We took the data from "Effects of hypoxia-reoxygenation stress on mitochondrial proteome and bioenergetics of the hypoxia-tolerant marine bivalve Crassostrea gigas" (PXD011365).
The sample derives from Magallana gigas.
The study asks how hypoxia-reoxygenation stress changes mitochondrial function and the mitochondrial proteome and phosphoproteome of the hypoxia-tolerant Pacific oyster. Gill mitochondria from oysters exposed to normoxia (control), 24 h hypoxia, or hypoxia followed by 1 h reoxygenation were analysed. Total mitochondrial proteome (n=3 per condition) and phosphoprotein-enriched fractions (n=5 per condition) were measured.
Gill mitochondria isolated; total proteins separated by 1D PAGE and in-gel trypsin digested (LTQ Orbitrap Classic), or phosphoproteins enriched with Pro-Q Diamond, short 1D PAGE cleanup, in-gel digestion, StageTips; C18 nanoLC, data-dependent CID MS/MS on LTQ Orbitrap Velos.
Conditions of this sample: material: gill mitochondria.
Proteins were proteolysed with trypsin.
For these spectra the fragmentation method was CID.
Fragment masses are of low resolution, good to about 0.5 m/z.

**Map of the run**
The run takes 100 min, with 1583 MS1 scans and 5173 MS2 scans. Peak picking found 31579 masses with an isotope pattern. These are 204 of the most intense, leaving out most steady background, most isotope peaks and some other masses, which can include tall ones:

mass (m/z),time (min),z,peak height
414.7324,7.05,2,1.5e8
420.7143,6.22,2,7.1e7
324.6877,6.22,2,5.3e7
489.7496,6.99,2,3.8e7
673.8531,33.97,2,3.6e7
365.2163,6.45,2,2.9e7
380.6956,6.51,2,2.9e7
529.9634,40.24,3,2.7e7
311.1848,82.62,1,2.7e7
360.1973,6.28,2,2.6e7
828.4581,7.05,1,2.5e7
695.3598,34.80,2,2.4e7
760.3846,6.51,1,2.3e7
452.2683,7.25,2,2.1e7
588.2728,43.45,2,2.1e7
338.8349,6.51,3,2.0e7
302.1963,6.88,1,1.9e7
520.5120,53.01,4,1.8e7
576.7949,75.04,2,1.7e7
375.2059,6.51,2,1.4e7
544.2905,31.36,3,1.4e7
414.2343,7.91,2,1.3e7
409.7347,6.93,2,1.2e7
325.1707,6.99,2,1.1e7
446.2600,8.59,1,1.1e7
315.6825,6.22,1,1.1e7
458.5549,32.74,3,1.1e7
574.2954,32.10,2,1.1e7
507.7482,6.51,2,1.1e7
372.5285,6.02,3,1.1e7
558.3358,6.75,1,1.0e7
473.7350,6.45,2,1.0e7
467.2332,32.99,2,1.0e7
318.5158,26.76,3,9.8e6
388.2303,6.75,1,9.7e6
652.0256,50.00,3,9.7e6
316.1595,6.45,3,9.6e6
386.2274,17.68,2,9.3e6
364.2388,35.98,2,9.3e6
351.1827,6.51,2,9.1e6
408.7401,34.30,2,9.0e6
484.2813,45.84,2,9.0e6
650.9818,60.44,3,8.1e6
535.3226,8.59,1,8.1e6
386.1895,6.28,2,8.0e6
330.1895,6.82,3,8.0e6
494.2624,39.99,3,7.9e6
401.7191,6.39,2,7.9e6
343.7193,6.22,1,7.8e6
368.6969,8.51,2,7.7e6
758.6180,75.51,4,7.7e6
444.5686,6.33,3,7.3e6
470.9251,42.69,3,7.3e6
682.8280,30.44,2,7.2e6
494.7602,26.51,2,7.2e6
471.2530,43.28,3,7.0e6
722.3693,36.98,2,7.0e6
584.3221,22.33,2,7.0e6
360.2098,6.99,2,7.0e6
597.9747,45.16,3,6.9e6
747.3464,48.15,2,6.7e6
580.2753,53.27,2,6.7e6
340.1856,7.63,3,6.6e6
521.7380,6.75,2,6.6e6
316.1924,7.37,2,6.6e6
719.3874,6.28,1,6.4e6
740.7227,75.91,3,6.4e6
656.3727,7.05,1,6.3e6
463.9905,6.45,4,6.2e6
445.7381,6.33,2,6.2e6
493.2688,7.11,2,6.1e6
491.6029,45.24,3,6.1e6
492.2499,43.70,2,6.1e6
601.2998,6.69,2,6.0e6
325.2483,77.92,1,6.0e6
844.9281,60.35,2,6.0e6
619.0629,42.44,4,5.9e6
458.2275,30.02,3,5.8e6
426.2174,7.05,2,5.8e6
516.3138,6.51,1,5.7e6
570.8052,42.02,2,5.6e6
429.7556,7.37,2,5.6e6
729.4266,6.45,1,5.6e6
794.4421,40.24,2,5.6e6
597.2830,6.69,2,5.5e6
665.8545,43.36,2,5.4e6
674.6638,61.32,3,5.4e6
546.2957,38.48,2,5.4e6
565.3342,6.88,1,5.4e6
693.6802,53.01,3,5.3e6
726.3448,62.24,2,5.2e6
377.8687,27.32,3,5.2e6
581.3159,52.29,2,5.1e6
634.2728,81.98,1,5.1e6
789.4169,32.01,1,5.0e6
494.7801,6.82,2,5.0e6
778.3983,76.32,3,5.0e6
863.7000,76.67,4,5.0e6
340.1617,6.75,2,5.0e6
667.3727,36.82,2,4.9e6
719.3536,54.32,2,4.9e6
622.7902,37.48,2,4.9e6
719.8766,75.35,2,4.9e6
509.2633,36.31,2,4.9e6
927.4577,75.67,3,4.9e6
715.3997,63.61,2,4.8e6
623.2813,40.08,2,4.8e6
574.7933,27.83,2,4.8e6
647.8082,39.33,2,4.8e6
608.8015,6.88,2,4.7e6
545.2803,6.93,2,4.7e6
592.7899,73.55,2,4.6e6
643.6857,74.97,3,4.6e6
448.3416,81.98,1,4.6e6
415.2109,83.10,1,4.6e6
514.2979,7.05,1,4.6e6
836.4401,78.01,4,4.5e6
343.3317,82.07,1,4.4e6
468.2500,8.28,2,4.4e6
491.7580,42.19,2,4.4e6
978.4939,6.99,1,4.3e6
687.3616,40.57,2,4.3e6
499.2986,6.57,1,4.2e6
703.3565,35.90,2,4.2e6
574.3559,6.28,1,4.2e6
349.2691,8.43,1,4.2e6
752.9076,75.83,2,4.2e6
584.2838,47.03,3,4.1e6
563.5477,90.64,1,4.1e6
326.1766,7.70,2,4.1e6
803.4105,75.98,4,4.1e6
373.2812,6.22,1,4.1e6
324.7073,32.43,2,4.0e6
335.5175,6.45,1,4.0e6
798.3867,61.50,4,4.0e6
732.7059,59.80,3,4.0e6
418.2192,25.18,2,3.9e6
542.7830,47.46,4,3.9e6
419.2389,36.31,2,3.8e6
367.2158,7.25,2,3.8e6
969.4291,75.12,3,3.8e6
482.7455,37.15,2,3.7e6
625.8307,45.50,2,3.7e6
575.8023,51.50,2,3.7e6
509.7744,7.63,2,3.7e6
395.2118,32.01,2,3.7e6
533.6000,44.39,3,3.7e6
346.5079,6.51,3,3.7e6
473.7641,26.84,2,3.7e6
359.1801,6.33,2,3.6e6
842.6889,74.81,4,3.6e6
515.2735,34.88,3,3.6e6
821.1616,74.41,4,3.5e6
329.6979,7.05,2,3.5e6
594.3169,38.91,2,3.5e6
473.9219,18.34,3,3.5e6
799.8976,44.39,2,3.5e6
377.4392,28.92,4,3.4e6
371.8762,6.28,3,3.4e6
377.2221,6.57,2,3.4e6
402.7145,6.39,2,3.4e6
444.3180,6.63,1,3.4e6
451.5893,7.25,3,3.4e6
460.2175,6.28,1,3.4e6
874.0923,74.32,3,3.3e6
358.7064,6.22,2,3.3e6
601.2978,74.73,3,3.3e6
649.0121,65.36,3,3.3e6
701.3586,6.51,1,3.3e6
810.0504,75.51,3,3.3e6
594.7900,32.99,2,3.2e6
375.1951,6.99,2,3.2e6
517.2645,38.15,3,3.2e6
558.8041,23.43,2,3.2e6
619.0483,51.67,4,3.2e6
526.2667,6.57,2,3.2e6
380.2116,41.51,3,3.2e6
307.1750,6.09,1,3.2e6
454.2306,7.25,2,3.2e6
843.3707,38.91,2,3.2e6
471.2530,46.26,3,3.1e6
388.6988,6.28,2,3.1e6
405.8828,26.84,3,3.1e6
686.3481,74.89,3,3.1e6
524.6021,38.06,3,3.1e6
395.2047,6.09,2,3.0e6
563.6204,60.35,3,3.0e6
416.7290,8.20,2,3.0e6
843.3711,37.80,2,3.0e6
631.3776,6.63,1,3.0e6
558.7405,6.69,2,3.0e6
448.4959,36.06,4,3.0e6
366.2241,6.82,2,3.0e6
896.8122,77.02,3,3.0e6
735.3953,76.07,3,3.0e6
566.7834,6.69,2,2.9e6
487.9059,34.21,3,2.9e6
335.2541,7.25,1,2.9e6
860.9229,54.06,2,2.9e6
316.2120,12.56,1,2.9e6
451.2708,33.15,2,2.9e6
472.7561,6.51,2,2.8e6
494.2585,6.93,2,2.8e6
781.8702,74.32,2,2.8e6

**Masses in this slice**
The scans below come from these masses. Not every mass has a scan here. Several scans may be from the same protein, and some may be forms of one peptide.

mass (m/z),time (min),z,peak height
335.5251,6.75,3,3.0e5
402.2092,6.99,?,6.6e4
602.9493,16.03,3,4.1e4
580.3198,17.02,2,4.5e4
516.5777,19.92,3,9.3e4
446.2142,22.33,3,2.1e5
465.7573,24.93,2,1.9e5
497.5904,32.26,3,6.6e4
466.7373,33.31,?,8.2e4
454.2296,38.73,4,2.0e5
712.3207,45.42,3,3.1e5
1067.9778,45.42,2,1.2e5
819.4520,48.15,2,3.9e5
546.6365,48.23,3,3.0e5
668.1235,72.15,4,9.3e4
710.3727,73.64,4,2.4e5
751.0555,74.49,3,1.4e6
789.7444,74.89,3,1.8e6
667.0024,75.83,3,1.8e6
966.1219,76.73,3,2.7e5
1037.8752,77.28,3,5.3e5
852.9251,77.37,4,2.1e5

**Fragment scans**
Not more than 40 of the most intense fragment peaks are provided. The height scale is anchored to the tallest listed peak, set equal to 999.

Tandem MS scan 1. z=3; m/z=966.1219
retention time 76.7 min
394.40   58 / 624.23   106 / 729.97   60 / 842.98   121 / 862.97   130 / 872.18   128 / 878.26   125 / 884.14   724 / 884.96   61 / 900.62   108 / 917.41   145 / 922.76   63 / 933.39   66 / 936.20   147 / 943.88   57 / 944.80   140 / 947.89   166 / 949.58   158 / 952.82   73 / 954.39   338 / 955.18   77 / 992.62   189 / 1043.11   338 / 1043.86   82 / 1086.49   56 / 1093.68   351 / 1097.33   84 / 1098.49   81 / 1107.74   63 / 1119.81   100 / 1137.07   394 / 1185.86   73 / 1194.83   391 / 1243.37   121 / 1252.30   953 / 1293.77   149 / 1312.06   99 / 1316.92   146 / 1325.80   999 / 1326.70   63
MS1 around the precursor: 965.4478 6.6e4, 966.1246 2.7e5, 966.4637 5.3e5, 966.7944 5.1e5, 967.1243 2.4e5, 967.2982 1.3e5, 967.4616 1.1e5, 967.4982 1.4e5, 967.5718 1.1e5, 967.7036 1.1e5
Candidates, best first:
#1 FVM(ox)DDSTTLADLLSLNLHNFEDDVR: 99%
Protein: Dynein beta chain, ciliary (CGI_10005381, K1PAG1, Magallana gigas)
Interpreted peaks: 394.40 [b3]; 624.23 [b5]; 729.97 [y12++]; 842.98 [y14++]; 884.14 [y23+++]; 900.62 [y15++]; 917.41 [y24+++]; 933.39 [b17++]; 936.20 [y16++]; 992.62 [y17++]; 1043.11 [y18++]; 1093.68 [y19++]; 1097.33 [b10]; 1137.07 [y20++]; 1194.83 [y21++]; 1243.37 [y22-H2O++]; 1252.30 [y22++]; 1312.06 [b23++]; 1325.80 [y23++]

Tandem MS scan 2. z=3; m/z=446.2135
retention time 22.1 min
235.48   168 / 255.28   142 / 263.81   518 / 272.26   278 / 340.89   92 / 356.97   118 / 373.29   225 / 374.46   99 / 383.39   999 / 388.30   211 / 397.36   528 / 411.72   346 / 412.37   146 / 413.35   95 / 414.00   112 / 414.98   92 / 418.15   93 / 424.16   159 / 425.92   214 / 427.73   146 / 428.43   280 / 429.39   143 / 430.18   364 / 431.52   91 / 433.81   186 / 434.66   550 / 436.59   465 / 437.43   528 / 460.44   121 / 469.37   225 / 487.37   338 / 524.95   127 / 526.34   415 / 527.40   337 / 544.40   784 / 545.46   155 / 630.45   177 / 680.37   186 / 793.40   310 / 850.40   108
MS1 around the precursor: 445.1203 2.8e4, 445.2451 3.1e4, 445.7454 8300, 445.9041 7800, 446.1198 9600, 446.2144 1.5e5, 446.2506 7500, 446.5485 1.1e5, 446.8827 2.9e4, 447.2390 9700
Candidates, best first:
#1 YSHEYLGNTPR: 99%
Protein: Dynein beta chain, ciliary (CGI_10005381, K1PAG1, Magallana gigas)
Interpreted peaks: 255.28 [y2-NH3]; 272.26 [y2]; 340.89 [b5++]; 373.29 [y3]; 388.30 [b3]; 397.36 [b6++]; 425.92 [b7++]; 469.37 [y4-H2O]; 487.37 [y4]; 544.40 [y5]; 545.46 [y5 isotope]; 680.37 [b5]; 793.40 [b6]; 850.40 [b7]

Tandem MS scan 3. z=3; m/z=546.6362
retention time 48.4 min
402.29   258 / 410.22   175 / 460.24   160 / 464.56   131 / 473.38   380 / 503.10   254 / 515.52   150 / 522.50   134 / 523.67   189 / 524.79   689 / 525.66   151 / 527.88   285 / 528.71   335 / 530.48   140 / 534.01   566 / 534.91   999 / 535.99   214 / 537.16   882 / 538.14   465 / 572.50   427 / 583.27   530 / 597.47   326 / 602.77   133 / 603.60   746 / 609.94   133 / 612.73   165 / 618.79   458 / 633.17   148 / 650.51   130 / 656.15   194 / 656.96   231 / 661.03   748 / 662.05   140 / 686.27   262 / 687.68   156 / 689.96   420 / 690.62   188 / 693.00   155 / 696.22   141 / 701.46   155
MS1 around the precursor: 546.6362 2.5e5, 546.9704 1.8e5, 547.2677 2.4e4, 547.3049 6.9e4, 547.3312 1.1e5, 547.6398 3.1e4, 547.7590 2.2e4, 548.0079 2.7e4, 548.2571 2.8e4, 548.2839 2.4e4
Candidates, best first:
#1 QQVAPLQATEVANIR: 90%
Protein: Dynein beta chain, ciliary (CGI_10005381, K1PAG1, Magallana gigas)
Interpreted peaks: 402.29 [y3]; 473.38 [y4]; 534.01 [b10++]; 572.50 [y5]; 583.27 [b11++]; 618.79 [b12++]; 701.46 [y6]

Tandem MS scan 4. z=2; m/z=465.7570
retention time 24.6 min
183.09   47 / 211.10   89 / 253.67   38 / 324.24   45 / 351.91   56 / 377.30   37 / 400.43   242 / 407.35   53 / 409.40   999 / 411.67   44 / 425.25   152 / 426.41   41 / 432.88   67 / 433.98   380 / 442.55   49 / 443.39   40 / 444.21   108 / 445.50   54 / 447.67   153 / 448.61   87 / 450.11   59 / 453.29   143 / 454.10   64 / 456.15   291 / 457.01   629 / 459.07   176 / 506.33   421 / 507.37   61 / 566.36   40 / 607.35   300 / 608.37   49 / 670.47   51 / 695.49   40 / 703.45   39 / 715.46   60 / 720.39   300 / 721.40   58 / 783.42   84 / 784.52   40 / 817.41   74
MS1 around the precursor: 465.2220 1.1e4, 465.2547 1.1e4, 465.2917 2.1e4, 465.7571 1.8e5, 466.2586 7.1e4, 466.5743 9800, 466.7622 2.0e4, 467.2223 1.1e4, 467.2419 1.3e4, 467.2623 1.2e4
Candidates, best first:
#1 IPLTPSM(ox)R: 98%
Protein: Dynein beta chain, ciliary (CGI_10005381, K1PAG1, Magallana gigas)
Interpreted peaks: 183.09 [a2]; 211.10 [b2]; 253.67 [y4++]; 324.24 [b3]; 400.43 [y7-H2O++]; 407.35 [b4-H2O]; 409.40 [y7++ or y3]; 425.25 [b4]; 426.41 [b4 isotope]; 457.01 [precursor-H2O++]; 506.33 [y4]; 507.37 [y4 isotope]; 607.35 [y5]; 608.37 [y5 isotope]; 703.45 [y6-NH3]; 720.39 [y6]; 721.40 [y6 isotope]; 817.41 [y7]

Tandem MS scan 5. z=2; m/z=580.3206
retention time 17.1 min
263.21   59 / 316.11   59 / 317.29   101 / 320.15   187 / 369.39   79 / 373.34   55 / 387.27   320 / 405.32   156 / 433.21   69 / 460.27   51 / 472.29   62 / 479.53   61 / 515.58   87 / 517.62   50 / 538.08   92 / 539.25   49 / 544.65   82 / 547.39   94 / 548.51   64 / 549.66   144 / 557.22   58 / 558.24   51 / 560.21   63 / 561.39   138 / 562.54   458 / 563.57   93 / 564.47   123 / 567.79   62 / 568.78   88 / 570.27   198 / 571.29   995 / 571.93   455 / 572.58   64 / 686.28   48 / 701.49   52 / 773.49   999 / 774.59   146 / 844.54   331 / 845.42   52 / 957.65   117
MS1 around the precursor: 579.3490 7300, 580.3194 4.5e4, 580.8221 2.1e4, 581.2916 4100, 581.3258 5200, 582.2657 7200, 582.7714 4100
Candidates, best first:
#1 TTIAPTTTPTR: 60%
Protein: MAM and LDL-receptor class A domain-containing protein 1 (A0A8W8NNU4, Magallana gigas), if the peptide is right
Interpreted peaks: 316.11 [b3]; 369.39 [b4-H2O]; 373.34 [y3]; 387.27 [b4]; 479.53 [y9++]; 571.29 [precursor-H2O++]; 686.28 [b7]; 773.49 [y7]; 774.59 [y7 isotope]; 844.54 [y8]; 845.42 [y8 isotope]; 957.65 [y9]

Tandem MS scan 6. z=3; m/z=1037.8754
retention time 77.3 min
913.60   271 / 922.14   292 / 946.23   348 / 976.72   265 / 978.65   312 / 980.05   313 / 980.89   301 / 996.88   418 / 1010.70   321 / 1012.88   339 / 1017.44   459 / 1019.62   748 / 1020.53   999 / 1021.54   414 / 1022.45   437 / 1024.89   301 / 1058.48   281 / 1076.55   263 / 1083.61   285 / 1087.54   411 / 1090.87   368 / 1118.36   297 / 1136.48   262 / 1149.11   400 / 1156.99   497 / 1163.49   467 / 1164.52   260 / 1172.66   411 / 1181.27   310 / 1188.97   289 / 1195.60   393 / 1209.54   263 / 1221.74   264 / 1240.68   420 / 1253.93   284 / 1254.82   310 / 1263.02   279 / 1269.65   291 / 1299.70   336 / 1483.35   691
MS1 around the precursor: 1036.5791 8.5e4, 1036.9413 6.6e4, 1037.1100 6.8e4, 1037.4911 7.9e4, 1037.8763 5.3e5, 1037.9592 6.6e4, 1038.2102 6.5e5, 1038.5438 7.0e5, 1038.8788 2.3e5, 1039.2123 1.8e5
Candidates, best first:
#1 NTILEVEFPLIEGQLQDIDVQLEQAEK: 60%
Protein: Dynein beta chain, ciliary (CGI_10005381, K1PAG1, Magallana gigas), if the peptide is right
Interpreted peaks: 922.14 [y16++]; 978.65 [y17++]; 1083.61 [y19++]; 1156.99 [y20++]; 1172.66 [y10]; 1221.74 [y21++]; 1254.82 [b22++]; 1269.65 [b11 or y11-H2O]; 1483.35 [b26++]

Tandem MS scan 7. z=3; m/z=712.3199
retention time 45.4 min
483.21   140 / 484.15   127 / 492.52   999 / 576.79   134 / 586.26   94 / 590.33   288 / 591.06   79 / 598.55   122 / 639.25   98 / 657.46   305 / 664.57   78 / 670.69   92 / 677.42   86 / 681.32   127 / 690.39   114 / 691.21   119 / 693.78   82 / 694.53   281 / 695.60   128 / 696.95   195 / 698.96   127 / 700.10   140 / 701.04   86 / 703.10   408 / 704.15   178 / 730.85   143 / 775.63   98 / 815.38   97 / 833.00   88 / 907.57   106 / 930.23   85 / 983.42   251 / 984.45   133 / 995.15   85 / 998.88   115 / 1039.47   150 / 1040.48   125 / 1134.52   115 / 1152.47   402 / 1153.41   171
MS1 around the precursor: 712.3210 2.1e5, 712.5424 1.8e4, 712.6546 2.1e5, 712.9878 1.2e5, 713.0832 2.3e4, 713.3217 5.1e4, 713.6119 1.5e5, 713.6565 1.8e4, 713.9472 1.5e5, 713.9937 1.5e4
Candidates, best first:
#1 YLESSSQEDIPASAAEM(ox)YK: 90%
Protein: Dynein beta chain, ciliary (CGI_10005381, K1PAG1, Magallana gigas)
Interpreted peaks: 492.52 [y9++]; 576.79 [b10++]; 586.26 [y4]; 639.25 [y5-H2O or a6]; 657.46 [y5]; 670.69 [y12++]; 730.85 [b14-H2O++]; 775.63 [b15++]; 815.38 [y7]; 930.23 [y17++]; 983.42 [y9]; 984.45 [y9 isotope]; 995.15 [b18++]; 1039.47 [b9]; 1040.48 [b9 isotope]; 1134.52 [b10-H2O]; 1152.47 [b10]; 1153.41 [b10 isotope]

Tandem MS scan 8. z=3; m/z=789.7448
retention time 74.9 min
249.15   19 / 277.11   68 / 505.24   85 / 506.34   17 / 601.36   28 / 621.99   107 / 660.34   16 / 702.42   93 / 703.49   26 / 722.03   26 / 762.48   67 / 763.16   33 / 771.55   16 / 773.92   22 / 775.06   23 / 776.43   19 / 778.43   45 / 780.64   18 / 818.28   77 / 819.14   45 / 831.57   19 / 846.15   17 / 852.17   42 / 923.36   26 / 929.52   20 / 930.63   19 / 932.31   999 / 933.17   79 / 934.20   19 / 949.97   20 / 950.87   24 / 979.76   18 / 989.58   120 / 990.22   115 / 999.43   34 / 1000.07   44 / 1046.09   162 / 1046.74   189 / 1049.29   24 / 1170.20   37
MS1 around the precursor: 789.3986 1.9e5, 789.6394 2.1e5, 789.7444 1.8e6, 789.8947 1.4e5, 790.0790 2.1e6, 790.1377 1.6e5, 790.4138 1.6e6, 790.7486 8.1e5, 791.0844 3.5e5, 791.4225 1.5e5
Candidates, best first:
#1 FELDPELPLQAALVHTSETTR: 90%
Protein: Dynein beta chain, ciliary (CGI_10005381, K1PAG1, Magallana gigas)
Interpreted peaks: 277.11 [b2]; 505.24 [b4]; 621.99 [y17+++]; 762.48 [y14++]; 932.31 [y17++]; 989.58 [y18++]; 1046.09 [y19++]; 1046.74 [b19++]

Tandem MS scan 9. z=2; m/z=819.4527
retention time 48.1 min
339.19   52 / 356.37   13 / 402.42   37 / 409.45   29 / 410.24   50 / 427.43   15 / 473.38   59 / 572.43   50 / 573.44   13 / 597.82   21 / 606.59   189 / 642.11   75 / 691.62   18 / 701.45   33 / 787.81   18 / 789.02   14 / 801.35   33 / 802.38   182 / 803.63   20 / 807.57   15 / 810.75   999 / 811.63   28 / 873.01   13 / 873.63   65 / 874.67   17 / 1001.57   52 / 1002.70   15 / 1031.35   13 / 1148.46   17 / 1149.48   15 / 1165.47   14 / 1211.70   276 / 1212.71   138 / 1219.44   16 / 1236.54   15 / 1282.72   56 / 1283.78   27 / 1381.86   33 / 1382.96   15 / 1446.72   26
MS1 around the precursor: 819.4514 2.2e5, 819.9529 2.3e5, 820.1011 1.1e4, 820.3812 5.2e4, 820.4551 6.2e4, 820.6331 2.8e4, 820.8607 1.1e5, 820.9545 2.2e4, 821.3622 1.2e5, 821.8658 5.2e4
The same neutral mass as scan 3, in a different charge state and at about the same time. Recurring here: scan 3's y3, y4, y5 and y6.
Candidates, best first:
#1 QQVAPLQATEVANIR: 99%
Protein: Dynein beta chain, ciliary (CGI_10005381, K1PAG1, Magallana gigas)
Interpreted peaks: 339.19 [b3-NH3]; 402.42 [y3]; 409.45 [b4-H2O]; 410.24 [b4-NH3]; 473.38 [y4]; 572.43 [y5]; 573.44 [y5 isotope]; 606.59 [y11++]; 642.11 [y12++]; 701.45 [y6]; 802.38 [y7]; 810.75 [precursor-H2O++]; 873.63 [y8]; 874.67 [y8 isotope]; 1001.57 [y9]; 1002.70 [y9 isotope]; 1211.70 [y11]; 1212.71 [y11 isotope]; 1282.72 [y12]; 1283.78 [y12 isotope]; 1381.86 [y13]; 1382.96 [y13 isotope]; 1446.72 [b14-NH3]

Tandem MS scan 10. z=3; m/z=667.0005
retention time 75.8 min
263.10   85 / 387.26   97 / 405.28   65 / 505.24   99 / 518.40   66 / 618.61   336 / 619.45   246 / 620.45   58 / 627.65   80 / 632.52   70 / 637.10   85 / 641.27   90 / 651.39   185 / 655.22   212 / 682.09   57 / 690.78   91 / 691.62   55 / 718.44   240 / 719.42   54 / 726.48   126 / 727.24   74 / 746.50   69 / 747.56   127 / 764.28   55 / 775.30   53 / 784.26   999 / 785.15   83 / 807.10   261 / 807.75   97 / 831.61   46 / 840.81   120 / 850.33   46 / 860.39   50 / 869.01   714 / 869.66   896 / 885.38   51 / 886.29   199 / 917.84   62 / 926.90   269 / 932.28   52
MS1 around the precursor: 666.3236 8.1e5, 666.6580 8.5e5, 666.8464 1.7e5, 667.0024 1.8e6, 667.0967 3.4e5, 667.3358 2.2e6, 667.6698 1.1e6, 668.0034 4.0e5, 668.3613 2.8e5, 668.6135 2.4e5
Candidates, best first:
#1 FDGIDTDFKELVTEIEK: 99%
Protein: Dynein beta chain, ciliary (CGI_10005381, K1PAG1, Magallana gigas)
Interpreted peaks: 263.10 [b2]; 405.28 [a4]; 518.40 [y4]; 618.61 [y10++]; 632.52 [b11-H2O++]; 641.27 [b11++]; 682.09 [b12-H2O++]; 690.78 [b12++]; 718.44 [y6]; 719.42 [y6 isotope]; 726.48 [y12++]; 764.28 [b7]; 784.26 [y13++]; 831.61 [y7]; 840.81 [y14++]; 869.01 [y15++]; 926.90 [b16++ or y16++]

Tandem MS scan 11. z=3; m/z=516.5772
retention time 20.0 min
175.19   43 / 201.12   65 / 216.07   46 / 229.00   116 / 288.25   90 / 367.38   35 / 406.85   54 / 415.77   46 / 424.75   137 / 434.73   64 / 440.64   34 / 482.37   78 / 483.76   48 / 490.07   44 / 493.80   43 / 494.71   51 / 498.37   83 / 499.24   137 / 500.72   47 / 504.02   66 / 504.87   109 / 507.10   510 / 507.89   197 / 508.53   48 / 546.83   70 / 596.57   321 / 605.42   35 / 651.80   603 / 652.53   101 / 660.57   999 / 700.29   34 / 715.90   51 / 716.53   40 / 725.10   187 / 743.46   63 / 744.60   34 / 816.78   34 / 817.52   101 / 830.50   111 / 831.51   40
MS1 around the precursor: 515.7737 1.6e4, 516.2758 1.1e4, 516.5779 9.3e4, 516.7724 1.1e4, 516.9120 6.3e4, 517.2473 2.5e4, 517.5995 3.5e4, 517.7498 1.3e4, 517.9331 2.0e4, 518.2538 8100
Candidates, best first:
#1 VEQVEDDKDSLDR: 99%
Protein: Dynein beta chain, ciliary (CGI_10005381, K1PAG1, Magallana gigas)
Interpreted peaks: 175.19 [y1]; 201.12 [a2]; 229.00 [b2]; 367.38 [y6++]; 424.75 [y7++]; 482.37 [y8++]; 546.83 [y9++]; 596.57 [y10++]; 605.42 [y5]; 660.57 [y11++]; 700.29 [b6]; 725.10 [y12++]

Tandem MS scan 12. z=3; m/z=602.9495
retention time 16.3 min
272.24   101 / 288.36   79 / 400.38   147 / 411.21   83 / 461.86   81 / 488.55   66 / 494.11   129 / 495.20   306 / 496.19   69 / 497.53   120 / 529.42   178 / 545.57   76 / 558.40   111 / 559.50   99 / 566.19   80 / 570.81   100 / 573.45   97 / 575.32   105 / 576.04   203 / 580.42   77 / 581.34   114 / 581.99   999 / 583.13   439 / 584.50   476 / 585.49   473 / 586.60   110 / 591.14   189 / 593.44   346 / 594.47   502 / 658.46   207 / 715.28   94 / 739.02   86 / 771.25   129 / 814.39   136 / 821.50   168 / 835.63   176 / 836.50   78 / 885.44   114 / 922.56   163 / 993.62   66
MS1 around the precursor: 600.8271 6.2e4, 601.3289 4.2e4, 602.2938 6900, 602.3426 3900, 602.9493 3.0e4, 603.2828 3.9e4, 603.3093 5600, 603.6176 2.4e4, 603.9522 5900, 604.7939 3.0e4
Candidates, best first:
#1 HEM(ox)TEAVATYEEKPR: 99%
Protein: Dynein beta chain, ciliary (CGI_10005381, K1PAG1, Magallana gigas)
Interpreted peaks: 272.24 [y2]; 400.38 [y3]; 411.21 [y6++]; 461.86 [y7++]; 488.55 [y8-H2O++]; 494.11 [b9++]; 497.53 [y8++]; 529.42 [y4]; 566.19 [b10-H2O++]; 573.45 [y10-H2O++]; 575.32 [b10++]; 658.46 [y5]; 715.28 [b6]; 771.25 [y13++]; 814.39 [b7]; 821.50 [y6]; 835.63 [y14++]; 885.44 [b8]; 922.56 [y7]; 993.62 [y8]

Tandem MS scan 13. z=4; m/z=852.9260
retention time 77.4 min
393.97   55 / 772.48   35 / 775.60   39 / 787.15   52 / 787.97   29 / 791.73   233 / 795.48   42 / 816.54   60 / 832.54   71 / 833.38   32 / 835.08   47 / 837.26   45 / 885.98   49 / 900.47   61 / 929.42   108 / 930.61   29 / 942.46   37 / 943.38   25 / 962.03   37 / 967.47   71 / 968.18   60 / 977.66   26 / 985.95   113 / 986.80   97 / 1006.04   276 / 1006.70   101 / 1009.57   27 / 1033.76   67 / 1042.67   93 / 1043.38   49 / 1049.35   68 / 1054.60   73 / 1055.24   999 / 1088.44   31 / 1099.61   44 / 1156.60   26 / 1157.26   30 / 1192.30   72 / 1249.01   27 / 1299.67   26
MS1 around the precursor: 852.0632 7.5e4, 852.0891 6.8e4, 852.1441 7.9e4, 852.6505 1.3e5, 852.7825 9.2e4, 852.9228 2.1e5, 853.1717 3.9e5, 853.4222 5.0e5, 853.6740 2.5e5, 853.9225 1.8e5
Relative to scan 1, the neutral mass is about 512.33 Da heavier. Moved by the same mass, divided by the ion's charge: scan 1's y12++ to 985.95 (y17++ here), y15++ to 1156.60 (y20++ here), y16++ to 1192.30 (y21++ here), y17++ to 1249.01 (y22++ here), y23+++ to 1055.24 (y28+++ here).
Candidates, best first:
#1 FVM(ox)DDSTTLADLLSLNLHNFEDDVRGIVDK: 90%
Protein: Dynein beta chain, ciliary (CGI_10005381, K1PAG1, Magallana gigas)
Interpreted peaks: 772.48 [y13++]; 885.98 [y15++]; 929.42 [y25+++]; 942.46 [y16++]; 985.95 [y17++]; 1006.04 [y27+++]; 1042.67 [y18++]; 1055.24 [y28+++]; 1156.60 [y20++]; 1192.30 [y21++]; 1249.01 [y22++]

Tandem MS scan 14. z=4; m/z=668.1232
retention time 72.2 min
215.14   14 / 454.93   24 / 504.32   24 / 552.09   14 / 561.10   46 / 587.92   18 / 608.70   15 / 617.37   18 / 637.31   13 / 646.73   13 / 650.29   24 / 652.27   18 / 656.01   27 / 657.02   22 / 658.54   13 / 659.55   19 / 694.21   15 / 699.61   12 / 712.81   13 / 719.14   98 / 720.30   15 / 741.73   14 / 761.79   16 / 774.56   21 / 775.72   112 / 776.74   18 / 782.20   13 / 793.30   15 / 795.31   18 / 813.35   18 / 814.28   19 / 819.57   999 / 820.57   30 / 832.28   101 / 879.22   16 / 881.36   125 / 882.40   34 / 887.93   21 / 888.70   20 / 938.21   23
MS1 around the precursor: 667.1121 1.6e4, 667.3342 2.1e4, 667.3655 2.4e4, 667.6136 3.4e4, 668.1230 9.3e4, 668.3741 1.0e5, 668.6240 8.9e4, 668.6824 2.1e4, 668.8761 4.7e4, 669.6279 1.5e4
Candidates, best first:
#1 TILKNPQIVLLDEATSALDTKTER: 90%
Protein: ATP-binding cassette sub-family B member 6 (A0A8W8M8S6, Magallana gigas)
Interpreted peaks: 454.93 [b8++]; 504.32 [b9++]; 650.29 [b6-NH3]; 719.14 [y13++]; 775.72 [y14++ or y21-H2O+++]; 819.57 [y22+++]; 832.28 [y15++]; 881.36 [y16++]; 938.21 [y17++]

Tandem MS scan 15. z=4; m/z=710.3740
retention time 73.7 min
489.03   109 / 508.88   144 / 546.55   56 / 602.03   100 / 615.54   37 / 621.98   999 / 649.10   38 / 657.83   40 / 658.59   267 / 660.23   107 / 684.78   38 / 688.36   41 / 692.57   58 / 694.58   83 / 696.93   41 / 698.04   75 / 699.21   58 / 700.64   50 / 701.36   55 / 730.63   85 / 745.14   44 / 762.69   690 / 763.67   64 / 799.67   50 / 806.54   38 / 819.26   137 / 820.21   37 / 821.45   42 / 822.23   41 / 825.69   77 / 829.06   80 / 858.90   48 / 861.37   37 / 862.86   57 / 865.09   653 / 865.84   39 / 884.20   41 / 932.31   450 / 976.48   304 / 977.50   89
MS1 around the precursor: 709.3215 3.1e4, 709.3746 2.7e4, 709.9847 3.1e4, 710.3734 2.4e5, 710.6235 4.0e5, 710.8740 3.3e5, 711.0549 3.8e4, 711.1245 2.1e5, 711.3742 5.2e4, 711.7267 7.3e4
Relative to scan 8, the neutral mass is about 471.25 Da heavier. Recurring here: that scan's y14++, y17++ and y17+++. Shifted by that mass: scan 8's b4 to 976.48 (b8 here).
Candidates, best first:
#1 M(ox)VPKFELDPELPLQAALVHTSETTR: 90%
Protein: Dynein beta chain, ciliary (CGI_10005381, K1PAG1, Magallana gigas)
Interpreted peaks: 489.03 [b8++]; 508.88 [y14+++]; 602.03 [b10++]; 621.98 [y17+++]; 658.59 [b11++]; 660.23 [y18+++]; 694.58 [y6]; 762.69 [y14++]; 819.26 [y15++]; 861.37 [b7]; 865.09 [y23+++]; 932.31 [y17++]; 976.48 [b8]; 977.50 [b8 isotope]

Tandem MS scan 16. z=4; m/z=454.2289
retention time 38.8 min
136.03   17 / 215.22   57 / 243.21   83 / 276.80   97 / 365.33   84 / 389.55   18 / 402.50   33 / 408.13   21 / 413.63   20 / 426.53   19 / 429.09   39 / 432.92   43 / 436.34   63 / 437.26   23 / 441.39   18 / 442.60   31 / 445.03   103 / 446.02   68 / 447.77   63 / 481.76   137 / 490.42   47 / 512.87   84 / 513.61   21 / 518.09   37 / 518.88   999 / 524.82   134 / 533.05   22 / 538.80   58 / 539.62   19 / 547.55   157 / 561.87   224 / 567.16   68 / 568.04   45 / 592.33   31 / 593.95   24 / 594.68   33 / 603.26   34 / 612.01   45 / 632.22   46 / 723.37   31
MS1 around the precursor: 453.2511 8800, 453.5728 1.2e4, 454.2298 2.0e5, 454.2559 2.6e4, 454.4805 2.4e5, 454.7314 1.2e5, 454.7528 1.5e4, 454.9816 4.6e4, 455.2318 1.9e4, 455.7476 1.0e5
Candidates, best first:
#1 LEEGYENALKDYNKK: 99%
Protein: Dynein beta chain, ciliary (CGI_10005381, K1PAG1, Magallana gigas)
Interpreted peaks: 136.03 [immonium Y]; 243.21 [b2]; 276.80 [y4++]; 365.33 [y9+++]; 429.09 [b4]; 490.42 [y8++]; 518.88 [y13-H2O+++]; 524.82 [y13+++]; 547.55 [y9++]; 561.87 [y14-H2O+++]; 592.33 [b5]; 612.01 [y10++]

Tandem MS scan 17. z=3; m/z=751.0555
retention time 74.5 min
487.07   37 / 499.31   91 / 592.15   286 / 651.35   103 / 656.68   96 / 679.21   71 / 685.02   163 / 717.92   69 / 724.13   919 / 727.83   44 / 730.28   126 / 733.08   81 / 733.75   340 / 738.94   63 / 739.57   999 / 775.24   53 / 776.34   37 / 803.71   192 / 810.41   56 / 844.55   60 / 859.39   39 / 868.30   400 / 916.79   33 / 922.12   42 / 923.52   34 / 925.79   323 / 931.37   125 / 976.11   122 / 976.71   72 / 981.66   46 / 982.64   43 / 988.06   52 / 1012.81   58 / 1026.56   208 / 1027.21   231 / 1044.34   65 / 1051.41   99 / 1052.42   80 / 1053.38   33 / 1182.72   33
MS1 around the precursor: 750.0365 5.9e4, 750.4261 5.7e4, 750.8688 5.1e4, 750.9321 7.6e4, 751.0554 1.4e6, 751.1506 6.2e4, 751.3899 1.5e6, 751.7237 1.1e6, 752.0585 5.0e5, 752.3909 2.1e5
Candidates, best first:
#1 QATTDEM(ox)FEPLKQTIELLK: 99%
Protein: Dynein beta chain, ciliary (CGI_10005381, K1PAG1, Magallana gigas)
Interpreted peaks: 499.31 [b5-H2O]; 592.15 [y10++]; 651.35 [y16+++]; 656.68 [y11++]; 685.02 [y17+++]; 730.28 [y12++]; 775.24 [b7-H2O]; 803.71 [y13++]; 844.55 [y7]; 868.30 [y14++]; 925.79 [y15++]; 931.37 [b16-H2O++ or b16-NH3++]; 976.11 [y16++]; 1026.56 [y17++]; 1051.41 [b9-H2O]; 1052.42 [b9-H2O isotope]; 1182.72 [y10]

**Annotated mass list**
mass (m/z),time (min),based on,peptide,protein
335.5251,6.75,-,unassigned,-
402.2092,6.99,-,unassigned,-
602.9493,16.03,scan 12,HEM(ox)TEAVATYEEKPR,"Dynein beta chain, ciliary (K1PAG1)"
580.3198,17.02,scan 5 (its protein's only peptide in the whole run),TTIAPTTTPTR (uncertain),"MAM and LDL-receptor class A domain-containing protein 1 (A0A8W8NNU4), if the peptide is right (rests on one peptide)"
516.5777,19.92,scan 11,VEQVEDDKDSLDR,"Dynein beta chain, ciliary (K1PAG1)"
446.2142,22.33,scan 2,YSHEYLGNTPR,"Dynein beta chain, ciliary (K1PAG1)"
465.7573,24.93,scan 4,IPLTPSM(ox)R,"Dynein beta chain, ciliary (K1PAG1)"
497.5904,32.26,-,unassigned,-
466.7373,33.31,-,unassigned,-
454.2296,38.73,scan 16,LEEGYENALKDYNKK,"Dynein beta chain, ciliary (K1PAG1)"
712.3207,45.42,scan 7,YLESSSQEDIPASAAEM(ox)YK,"Dynein beta chain, ciliary (K1PAG1)"
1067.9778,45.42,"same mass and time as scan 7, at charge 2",YLESSSQEDIPASAAEM(ox)YK,"Dynein beta chain, ciliary (K1PAG1)"
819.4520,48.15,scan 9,QQVAPLQATEVANIR,"Dynein beta chain, ciliary (K1PAG1)"
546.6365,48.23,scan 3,QQVAPLQATEVANIR,"Dynein beta chain, ciliary (K1PAG1)"
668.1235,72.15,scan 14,TILKNPQIVLLDEATSALDTKTER,ATP-binding cassette sub-family B member 6 (A0A8W8M8S6)
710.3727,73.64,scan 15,M(ox)VPKFELDPELPLQAALVHTSETTR,"Dynein beta chain, ciliary (K1PAG1)"
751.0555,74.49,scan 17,QATTDEM(ox)FEPLKQTIELLK,"Dynein beta chain, ciliary (K1PAG1)"
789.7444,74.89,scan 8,FELDPELPLQAALVHTSETTR,"Dynein beta chain, ciliary (K1PAG1)"
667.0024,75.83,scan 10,FDGIDTDFKELVTEIEK,"Dynein beta chain, ciliary (K1PAG1)"
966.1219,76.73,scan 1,FVM(ox)DDSTTLADLLSLNLHNFEDDVR,"Dynein beta chain, ciliary (K1PAG1)"
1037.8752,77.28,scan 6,NTILEVEFPLIEGQLQDIDVQLEQAEK (uncertain),"Dynein beta chain, ciliary (K1PAG1), if the peptide is right"
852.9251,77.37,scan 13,FVM(ox)DDSTTLADLLSLNLHNFEDDVRGIVDK,"Dynein beta chain, ciliary (K1PAG1)"

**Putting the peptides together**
- Scans 1, 2, 3, 4, 7, 8, 9, 10, 11, 12, 13, 15, 16 and 17: 13 peptides of Dynein beta chain, ciliary (CGI_10005381, K1PAG1, Magallana gigas). These scans cover residues 175-187, 685-703, 1136-1154, 1187-1201, 1374-1403, 1520-1536, 1670-1684, 1715-1729, 1809-1819, 2233-2240 and 2412-2436 of its 4464 residues. Scan 6 may belong here too.